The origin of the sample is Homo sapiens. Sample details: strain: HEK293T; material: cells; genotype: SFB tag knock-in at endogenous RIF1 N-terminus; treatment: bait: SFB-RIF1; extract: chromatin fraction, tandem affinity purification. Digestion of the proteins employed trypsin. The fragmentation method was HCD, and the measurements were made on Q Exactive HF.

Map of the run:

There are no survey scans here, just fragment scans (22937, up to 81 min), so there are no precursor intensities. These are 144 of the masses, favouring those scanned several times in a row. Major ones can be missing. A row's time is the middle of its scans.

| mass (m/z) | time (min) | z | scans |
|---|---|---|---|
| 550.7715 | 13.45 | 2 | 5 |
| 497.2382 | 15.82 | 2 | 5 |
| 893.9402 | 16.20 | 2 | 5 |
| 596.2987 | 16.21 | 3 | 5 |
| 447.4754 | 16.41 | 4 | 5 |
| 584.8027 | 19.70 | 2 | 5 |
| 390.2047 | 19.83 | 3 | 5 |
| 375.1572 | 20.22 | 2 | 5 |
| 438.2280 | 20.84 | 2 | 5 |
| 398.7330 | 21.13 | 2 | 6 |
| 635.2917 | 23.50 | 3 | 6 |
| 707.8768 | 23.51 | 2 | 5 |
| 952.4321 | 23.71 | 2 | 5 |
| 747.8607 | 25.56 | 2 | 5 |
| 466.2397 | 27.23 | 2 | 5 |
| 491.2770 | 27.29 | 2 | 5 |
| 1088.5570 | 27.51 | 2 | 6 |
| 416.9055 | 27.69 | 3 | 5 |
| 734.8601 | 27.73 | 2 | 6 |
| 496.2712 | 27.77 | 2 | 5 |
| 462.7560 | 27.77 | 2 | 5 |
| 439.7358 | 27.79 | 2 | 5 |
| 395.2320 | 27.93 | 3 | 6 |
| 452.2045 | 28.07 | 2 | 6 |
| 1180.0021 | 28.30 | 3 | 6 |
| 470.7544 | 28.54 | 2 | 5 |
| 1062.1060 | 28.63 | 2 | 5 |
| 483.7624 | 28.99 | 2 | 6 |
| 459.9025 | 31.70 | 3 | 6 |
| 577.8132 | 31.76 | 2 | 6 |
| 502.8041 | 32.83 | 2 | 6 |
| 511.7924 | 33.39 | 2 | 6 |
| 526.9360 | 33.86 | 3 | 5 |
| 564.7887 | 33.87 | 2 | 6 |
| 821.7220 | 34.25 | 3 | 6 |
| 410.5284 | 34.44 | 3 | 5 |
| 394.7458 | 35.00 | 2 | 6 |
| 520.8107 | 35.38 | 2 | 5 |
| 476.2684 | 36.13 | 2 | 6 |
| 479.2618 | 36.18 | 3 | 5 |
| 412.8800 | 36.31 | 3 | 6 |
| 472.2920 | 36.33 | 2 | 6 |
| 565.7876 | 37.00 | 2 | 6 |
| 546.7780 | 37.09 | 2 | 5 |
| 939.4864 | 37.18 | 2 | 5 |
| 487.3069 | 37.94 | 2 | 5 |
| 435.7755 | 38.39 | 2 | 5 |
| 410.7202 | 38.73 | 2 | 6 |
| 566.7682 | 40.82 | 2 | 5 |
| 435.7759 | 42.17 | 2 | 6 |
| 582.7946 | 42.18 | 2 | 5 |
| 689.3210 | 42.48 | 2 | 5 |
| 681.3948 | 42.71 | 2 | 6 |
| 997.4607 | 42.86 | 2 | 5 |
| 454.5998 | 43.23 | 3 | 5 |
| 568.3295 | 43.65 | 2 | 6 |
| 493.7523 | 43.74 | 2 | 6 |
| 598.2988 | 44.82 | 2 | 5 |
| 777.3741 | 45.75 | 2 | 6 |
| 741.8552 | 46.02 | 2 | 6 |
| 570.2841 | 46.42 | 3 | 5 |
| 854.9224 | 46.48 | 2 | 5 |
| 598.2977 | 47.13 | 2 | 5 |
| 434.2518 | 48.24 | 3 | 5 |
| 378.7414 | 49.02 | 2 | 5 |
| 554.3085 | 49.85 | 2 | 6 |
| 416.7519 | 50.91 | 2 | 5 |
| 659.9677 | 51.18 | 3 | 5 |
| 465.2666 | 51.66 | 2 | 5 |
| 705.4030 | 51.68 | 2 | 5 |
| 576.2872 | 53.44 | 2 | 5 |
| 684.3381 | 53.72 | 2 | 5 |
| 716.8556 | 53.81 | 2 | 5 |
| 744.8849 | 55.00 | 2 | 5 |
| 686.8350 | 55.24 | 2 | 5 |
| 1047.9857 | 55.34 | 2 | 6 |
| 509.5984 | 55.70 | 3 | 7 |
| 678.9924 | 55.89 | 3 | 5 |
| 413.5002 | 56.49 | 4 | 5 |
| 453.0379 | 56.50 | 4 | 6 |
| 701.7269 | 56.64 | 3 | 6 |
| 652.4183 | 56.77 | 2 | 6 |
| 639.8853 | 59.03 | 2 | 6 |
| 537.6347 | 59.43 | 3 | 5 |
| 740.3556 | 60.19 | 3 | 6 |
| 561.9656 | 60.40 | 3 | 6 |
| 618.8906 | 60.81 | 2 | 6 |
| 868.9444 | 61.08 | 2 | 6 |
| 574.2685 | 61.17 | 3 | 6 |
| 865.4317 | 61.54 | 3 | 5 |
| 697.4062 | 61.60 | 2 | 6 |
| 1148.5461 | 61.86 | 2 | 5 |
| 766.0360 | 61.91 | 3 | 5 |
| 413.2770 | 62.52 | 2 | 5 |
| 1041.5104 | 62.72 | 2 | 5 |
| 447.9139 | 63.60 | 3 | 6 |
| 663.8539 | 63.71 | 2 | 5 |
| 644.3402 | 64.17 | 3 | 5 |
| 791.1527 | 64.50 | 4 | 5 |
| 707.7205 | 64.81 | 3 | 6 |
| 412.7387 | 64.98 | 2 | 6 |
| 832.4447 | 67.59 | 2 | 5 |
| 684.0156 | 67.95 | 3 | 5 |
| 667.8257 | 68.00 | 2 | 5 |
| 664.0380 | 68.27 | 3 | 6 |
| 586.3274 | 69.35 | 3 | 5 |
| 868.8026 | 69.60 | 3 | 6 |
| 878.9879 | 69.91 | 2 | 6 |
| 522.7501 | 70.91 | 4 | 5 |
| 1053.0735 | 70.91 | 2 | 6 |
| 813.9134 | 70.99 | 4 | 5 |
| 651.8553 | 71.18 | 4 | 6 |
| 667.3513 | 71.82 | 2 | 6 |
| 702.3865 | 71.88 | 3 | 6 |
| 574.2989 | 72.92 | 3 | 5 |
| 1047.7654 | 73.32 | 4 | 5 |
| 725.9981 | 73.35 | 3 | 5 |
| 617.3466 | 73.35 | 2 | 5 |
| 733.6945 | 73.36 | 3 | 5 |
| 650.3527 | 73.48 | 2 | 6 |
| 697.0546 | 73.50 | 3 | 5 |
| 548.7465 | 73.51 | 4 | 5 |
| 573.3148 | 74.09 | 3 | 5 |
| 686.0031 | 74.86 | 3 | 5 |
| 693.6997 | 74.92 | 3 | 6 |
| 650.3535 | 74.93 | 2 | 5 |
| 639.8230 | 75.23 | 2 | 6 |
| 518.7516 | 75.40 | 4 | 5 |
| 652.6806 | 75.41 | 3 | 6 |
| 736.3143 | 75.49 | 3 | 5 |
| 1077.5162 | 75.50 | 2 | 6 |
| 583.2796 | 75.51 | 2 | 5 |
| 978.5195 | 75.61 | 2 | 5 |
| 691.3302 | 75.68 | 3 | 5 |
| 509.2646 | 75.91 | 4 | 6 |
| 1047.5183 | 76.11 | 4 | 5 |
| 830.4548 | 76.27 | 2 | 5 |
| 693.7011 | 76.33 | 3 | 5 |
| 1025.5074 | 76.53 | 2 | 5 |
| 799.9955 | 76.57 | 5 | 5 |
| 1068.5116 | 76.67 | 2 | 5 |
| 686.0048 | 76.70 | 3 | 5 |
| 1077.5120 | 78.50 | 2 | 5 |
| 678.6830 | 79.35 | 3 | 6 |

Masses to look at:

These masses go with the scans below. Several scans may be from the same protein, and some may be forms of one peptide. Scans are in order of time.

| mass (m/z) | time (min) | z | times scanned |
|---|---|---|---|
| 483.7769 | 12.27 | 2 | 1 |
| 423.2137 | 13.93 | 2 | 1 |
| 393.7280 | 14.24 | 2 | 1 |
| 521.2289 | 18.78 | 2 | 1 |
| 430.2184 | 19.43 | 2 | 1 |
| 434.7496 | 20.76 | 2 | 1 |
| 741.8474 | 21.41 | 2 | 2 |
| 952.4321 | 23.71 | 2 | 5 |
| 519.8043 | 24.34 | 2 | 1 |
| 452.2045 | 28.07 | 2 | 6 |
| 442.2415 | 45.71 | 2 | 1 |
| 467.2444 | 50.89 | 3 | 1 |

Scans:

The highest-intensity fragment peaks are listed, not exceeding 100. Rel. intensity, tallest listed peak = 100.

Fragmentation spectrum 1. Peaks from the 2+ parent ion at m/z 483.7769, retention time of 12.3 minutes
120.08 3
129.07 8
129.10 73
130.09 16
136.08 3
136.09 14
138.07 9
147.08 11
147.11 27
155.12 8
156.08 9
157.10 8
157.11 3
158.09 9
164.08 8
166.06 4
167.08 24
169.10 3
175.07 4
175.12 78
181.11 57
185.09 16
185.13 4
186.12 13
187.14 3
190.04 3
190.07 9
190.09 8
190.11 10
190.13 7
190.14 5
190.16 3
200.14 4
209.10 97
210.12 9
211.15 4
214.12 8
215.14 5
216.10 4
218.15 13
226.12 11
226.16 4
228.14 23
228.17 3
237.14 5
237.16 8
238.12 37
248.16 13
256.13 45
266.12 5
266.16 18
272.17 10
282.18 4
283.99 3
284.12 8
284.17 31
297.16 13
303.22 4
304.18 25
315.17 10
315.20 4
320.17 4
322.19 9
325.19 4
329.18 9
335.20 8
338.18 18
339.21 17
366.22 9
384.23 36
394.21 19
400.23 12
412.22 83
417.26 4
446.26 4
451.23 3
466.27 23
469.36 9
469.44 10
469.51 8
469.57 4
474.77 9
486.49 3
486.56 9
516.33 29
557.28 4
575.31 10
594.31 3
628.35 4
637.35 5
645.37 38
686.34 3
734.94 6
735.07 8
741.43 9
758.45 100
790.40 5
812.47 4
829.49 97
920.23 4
Best match: HAIEVNKR
ID confidence: very strong
Source protein: Cell division cycle protein 23 homolog (CDC23, Q9UJX2)
Fragment annotation:
157.11,y1-H2O
158.09,y1-NH3
175.12,y1
181.11,a2
209.10,b2
226.12,b4²⁺
303.22,y2
304.18,b3-H2O
322.19,b3
400.23,y3-NH3
417.26,y3
451.23,b4
474.77,precursor-H2O²⁺
516.33,y4
628.35,y5-NH3
645.37,y5
741.43,y6-NH3
758.45,y6
812.47,y7-NH3
829.49,y7

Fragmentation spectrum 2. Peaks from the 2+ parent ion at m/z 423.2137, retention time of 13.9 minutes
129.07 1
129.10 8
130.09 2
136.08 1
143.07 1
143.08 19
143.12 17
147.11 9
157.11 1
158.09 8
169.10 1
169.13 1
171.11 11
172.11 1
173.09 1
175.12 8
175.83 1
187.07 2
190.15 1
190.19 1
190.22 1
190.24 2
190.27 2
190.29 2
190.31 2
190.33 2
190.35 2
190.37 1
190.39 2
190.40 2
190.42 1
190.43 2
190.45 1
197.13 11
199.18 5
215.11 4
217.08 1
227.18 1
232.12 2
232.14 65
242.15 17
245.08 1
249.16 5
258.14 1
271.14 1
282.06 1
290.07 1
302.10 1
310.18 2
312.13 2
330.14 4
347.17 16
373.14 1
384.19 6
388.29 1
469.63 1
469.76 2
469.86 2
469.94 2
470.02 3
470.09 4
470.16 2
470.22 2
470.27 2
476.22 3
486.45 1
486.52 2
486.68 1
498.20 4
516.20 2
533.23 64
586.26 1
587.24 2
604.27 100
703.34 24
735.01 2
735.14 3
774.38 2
Best match: AAVAGEDGR
ID confidence: strong
Source protein: Heterogeneous nuclear ribonucleoproteins C1/C2 (HNRNPC, P07910) (or a close relative)
Fragment annotation:
129.07,int(AG)
143.08,b2
143.12,int(AV-CO)
157.11,y1-H2O
158.09,y1-NH3
171.11,int(AV)
175.12,y1
187.07,int(GE)
215.11,y2-NH3
217.08,int(ED-CO)
232.14,y2
242.15,b3
245.08,int(ED)
302.10,int(GED)
330.14,y3-NH3
347.17,y3
373.14,int(AGED)
516.20,y5-NH3
533.23,y5
586.26,y6-H2O
587.24,y6-NH3
604.27,y6
703.34,y7
774.38,y8

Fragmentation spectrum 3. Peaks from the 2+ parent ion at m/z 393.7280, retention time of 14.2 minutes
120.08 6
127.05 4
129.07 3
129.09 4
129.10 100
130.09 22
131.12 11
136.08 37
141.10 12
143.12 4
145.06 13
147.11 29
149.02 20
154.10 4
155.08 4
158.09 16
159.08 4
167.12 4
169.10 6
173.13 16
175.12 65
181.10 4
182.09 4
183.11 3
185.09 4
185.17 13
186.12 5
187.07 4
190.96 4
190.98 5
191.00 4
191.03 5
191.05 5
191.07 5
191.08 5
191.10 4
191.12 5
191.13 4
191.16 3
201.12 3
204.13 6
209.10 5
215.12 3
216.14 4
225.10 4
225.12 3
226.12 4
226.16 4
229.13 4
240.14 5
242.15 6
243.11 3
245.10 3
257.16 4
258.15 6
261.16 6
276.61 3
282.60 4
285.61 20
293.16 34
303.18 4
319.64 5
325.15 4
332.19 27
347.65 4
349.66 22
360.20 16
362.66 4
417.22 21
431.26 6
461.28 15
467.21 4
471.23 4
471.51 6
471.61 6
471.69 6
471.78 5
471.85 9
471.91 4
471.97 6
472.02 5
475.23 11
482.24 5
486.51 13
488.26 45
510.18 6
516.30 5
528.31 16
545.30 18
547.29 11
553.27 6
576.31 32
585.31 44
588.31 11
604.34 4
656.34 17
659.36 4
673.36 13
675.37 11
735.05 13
Best match: IQNVGQK
ID confidence: strong
Source protein: BRCA2-interacting transcriptional repressor EMSY (EMSY, Q7Z589)
Fragment annotation:
129.10,y1-H2O
130.09,y1-NH3
147.11,y1
216.14,y4²⁺
225.12,b2-NH3
242.15,b2
257.16,y2-H2O
258.15,y2-NH3
332.19,y3
431.26,y4
545.30,y5
656.34,y6-NH3
673.36,y6

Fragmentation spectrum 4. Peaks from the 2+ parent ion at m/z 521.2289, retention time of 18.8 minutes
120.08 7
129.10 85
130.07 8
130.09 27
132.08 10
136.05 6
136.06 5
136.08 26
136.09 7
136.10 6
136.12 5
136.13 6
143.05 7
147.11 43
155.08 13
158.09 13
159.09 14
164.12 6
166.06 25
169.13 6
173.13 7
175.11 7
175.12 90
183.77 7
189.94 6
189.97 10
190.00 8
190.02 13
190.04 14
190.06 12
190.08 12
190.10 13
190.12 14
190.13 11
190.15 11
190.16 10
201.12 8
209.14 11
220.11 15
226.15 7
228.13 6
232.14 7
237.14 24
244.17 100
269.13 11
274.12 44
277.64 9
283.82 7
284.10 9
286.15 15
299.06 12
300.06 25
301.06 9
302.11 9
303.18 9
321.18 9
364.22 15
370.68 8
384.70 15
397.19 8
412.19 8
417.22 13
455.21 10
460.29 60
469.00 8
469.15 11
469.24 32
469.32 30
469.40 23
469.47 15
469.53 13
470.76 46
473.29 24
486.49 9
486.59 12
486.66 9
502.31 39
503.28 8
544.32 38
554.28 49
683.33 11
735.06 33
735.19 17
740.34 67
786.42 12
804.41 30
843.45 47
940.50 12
Best match: DWGEHNQR
ID confidence: very strong
Source protein: Scaffold attachment factor B2 (SAFB2, Q14151)
Fragment annotation:
158.09,y1-NH3
159.09,immonium W
175.12,y1
274.12,a2
277.64,y4²⁺
284.10,b2-H2O
286.15,y2-NH3
302.11,b2
303.18,y2
370.68,y6²⁺
417.22,y3
455.21,y7-NH3²⁺
554.28,y4
683.33,y5
740.34,y6

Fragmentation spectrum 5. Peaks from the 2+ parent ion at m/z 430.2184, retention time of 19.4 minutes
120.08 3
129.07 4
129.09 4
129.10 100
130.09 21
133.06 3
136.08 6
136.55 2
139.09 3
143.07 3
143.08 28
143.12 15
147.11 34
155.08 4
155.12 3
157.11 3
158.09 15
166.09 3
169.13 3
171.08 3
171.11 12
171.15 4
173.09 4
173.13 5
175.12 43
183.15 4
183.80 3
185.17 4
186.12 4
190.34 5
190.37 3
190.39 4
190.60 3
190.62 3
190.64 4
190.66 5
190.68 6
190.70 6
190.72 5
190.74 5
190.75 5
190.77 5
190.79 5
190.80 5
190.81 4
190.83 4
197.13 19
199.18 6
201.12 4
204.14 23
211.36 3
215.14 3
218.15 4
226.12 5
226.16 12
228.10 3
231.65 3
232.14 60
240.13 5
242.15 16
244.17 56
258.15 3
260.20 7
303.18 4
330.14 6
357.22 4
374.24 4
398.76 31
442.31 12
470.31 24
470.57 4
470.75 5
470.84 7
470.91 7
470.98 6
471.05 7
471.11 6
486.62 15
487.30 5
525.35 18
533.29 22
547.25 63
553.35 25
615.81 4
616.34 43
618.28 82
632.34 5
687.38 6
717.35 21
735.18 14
Compared with scan 2, the neutral mass is about 14.01 Da heavier. Shared peaks include that scan's b2, b3, y1 and y2. Shifted by that mass: scan 2's y5 to 547.25, y6 to 618.28, y7 to 717.35.
Best match: AAVAGE[Methyl]DGR
ID confidence: strong
Source protein: Heterogeneous nuclear ribonucleoproteins C1/C2 (HNRNPC, P07910) (or a close relative)
Fragment annotation:
143.08,b2
157.11,y1-H2O
158.09,y1-NH3
175.12,y1
232.14,y2
242.15,b3
330.14,y3-NH3
547.25,y5
618.28,y6
717.35,y7

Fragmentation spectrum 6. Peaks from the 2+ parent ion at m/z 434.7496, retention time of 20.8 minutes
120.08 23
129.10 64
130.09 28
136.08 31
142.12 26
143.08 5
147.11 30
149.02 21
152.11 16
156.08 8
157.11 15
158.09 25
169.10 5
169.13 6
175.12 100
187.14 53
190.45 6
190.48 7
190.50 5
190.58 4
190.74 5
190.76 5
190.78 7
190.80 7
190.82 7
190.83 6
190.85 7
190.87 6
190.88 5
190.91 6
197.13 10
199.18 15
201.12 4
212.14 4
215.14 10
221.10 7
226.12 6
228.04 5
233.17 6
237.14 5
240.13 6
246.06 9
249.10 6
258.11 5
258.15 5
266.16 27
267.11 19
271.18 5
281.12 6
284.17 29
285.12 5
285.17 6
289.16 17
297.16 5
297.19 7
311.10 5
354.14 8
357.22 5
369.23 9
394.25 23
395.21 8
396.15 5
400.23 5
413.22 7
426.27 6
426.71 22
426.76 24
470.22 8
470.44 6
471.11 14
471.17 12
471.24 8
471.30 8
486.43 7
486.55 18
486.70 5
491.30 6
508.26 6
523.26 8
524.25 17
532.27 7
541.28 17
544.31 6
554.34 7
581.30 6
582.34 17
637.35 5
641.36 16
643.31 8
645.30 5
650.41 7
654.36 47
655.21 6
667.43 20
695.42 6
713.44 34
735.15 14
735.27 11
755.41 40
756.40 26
Best match: LTLQEHK
ID confidence: very strong
Source protein: Mitochondrial ubiquitin ligase activator of NFKB 1 (MUL1, Q969V5)
Fragment annotation:
129.10,y1-H2O
130.09,y1-NH3
147.11,y1
187.14,a2
197.13,b2-H2O
215.14,b2
266.16,y2-H2O
284.17,y2
395.21,y3-H2O
413.22,y3
508.26,int(LQEH)
523.26,y4-H2O
524.25,y4-NH3
541.28,y4
654.36,y5
755.41,y6

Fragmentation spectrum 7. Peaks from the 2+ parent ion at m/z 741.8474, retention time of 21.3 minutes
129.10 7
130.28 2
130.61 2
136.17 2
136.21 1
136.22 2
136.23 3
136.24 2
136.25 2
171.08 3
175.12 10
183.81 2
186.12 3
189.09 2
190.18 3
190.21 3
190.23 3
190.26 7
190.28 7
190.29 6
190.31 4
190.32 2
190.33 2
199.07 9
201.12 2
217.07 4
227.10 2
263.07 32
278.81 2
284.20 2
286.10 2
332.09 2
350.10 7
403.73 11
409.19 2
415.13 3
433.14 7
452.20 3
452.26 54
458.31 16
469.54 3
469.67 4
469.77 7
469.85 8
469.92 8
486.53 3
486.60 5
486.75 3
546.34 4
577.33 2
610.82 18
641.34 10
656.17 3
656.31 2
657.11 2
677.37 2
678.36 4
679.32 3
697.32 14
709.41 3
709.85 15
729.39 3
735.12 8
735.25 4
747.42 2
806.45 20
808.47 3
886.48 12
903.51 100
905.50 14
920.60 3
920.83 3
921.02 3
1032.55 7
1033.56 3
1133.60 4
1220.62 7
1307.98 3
Best match: not identified

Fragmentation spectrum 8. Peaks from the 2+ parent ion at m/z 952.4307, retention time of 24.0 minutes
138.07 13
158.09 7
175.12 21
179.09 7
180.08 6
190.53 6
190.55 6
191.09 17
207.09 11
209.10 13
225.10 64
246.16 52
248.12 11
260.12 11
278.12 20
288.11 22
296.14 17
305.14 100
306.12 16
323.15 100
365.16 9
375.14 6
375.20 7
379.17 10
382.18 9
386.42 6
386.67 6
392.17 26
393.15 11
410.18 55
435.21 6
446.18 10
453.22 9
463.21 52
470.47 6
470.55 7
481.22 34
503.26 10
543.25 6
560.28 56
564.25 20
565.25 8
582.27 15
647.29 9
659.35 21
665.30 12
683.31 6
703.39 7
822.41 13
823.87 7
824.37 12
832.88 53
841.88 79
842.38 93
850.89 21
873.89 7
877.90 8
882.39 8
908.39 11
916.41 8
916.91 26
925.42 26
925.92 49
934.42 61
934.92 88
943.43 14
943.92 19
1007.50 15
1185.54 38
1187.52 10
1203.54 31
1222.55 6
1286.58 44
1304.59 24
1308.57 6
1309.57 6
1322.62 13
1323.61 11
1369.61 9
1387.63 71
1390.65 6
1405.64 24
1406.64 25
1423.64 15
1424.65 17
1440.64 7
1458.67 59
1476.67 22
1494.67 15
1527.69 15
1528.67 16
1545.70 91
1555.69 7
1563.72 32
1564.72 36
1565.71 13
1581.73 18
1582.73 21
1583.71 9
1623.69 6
Best match: unknown

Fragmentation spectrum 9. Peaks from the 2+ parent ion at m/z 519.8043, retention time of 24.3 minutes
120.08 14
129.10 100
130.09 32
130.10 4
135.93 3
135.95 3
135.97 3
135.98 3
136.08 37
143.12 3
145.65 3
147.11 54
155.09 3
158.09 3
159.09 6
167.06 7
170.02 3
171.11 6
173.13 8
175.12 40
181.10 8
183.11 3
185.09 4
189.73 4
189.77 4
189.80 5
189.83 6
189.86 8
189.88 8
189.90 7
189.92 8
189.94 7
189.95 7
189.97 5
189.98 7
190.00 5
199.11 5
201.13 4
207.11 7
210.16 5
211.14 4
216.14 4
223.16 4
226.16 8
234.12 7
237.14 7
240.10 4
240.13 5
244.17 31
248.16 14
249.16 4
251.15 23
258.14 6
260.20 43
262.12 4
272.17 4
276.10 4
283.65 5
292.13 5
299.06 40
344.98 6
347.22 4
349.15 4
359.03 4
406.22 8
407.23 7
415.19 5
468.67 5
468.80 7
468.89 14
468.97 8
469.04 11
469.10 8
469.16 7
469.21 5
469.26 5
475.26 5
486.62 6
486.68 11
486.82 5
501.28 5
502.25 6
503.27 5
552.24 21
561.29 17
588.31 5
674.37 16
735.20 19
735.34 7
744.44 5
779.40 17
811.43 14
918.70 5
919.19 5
Best match: KVHLGEDLK
ID confidence: very strong
Source protein: Mitochondrial ubiquitin ligase activator of NFKB 1 (MUL1, Q969V5)
Fragment annotation:
129.10,y1-H2O
130.09,y1-NH3
147.11,y1
210.16,b2-H2O
211.14,b2-NH3
260.20,y2
347.22,b3-H2O
406.22,y7²⁺
415.19,int(LGED)
561.29,y5
674.37,y6
779.40,b7
811.43,y7

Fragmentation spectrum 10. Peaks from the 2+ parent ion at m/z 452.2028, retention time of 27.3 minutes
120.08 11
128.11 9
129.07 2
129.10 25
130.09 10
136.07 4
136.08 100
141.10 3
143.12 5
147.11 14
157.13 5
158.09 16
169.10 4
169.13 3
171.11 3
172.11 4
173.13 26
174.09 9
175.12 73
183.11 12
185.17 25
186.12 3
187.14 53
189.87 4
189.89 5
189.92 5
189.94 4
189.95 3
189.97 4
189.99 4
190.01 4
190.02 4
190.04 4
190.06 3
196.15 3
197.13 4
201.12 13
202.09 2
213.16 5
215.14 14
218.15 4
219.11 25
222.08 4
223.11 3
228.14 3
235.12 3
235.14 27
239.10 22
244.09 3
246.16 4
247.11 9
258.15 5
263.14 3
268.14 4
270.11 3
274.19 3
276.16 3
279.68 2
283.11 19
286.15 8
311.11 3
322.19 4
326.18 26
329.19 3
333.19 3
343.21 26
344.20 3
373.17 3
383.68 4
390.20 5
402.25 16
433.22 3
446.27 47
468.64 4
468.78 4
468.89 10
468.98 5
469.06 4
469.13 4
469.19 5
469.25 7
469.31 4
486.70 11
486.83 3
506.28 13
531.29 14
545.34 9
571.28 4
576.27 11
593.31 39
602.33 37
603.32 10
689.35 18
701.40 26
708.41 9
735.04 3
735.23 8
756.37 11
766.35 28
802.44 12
Best match: M[Oxidation]YSYPAR
ID confidence: strong
Source protein: Heterogeneous nuclear ribonucleoproteins C1/C2 (HNRNPC, P07910)
Fragment annotation:
136.08,immonium Y
158.09,y1-NH3
175.12,y1
246.16,y2
247.11,b2-CH4SO
283.11,a2
311.11,b2
326.18,y3-NH3
343.21,y3
506.28,y4
593.31,y5
756.37,y6

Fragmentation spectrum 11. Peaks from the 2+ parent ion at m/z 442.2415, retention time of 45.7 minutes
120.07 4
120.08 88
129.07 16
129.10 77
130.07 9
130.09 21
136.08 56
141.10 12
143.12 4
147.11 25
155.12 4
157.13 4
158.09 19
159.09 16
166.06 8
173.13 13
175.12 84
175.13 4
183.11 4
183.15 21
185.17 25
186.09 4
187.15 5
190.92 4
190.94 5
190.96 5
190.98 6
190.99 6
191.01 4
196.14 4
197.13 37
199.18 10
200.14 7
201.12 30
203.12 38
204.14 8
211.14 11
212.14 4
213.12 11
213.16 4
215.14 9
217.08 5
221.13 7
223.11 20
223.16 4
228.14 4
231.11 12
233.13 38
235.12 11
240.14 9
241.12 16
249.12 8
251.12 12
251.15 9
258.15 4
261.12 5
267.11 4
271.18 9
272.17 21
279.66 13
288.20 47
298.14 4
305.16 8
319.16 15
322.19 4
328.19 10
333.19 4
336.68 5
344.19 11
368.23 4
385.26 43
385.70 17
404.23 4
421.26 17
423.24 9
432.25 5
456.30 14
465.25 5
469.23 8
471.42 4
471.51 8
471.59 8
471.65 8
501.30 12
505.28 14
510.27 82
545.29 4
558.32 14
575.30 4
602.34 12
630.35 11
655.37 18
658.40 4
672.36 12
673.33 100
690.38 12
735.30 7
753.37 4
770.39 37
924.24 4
Best match: LPYSTFR
ID confidence: very strong
Source protein: T-box transcription factor TBX3 (TBX3, O15119) (or a close relative)
Fragment annotation:
120.08,immonium F
136.08,immonium Y
158.09,y1-NH3
175.12,y1
183.15,a2
211.14,b2
305.16,y2-NH3
322.19,y2
385.70,y6²⁺
423.24,y3
510.27,y4
673.33,y5
770.39,y6

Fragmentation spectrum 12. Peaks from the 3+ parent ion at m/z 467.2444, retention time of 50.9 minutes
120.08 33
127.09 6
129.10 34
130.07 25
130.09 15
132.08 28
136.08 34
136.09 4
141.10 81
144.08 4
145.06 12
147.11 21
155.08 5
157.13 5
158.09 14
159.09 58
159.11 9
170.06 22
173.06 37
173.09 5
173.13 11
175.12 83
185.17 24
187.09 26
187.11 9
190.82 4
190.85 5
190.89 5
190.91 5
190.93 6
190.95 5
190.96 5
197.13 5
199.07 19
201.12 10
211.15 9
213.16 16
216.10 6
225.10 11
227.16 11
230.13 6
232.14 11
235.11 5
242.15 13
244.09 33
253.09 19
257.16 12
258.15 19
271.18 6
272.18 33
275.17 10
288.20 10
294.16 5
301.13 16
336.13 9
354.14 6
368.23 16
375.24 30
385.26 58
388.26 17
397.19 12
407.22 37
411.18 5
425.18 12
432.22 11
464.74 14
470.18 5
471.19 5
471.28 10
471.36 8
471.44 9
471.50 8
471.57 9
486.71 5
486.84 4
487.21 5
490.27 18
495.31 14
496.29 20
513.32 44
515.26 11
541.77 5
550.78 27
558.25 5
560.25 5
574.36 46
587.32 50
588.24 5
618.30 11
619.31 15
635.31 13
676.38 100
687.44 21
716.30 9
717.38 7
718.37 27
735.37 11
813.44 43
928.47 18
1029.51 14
Best match: LWATDHYQPLR
ID confidence: very strong
Source protein: Transcription initiation factor TFIID subunit 5 (TAF5, Q15542)
Fragment annotation:
136.08,immonium Y
158.09,y1-NH3
159.09,immonium W
175.12,y1
257.16,y4²⁺
271.18,y2-NH3
272.18,a2
288.20,y2
336.13,int(TDH-H2O)
354.14,int(TDH)
368.23,y3-NH3
385.26,y3
407.22,y6²⁺
425.18,int(ATDH)
464.74,y7²⁺
495.31,y4-H2O
496.29,y4-NH3
513.32,y4
515.26,y8²⁺
541.77,y9-H2O²⁺
550.78,y9²⁺
635.31,y10-NH3²⁺
676.38,y5
813.44,y6
928.47,y7
1029.51,y8

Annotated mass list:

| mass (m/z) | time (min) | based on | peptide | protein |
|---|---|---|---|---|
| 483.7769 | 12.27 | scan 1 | HAIEVNKR | CDC23 |
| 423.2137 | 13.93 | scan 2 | AAVAGEDGR | HNRNPC (or a close relative) |
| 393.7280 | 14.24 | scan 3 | IQNVGQK | EMSY |
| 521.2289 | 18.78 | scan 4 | DWGEHNQR | SAFB2 |
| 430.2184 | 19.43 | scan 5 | AAVAGE[Methyl]DGR | HNRNPC (or a close relative) |
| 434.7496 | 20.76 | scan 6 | LTLQEHK | MUL1 |
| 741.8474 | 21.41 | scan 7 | unlabelled | - |
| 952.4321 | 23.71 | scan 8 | unlabelled | - |
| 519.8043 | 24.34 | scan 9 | KVHLGEDLK | MUL1 |
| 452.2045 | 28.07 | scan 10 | M[Oxidation]YSYPAR | HNRNPC |
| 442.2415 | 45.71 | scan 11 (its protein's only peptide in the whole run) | LPYSTFR | TBX3 (or a close relative) (rests on one peptide) |
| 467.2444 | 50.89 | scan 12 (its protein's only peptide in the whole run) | LWATDHYQPLR | TAF5 (rests on one peptide) |

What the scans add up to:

- Scans 2, 5 and 10: 2 peptides of Heterogeneous nuclear ribonucleoproteins C1/C2 (HNRNPC, P07910). These scans cover residues 65-73 and 136-142 of its 306 residues. 1 of the peptides could also come from a close relative.
- Scans 6 and 9: 2 peptides of Mitochondrial ubiquitin ligase activator of NFKB 1 (MUL1, Q969V5). These scans cover residues 44-52 and 94-100 of its 352 residues.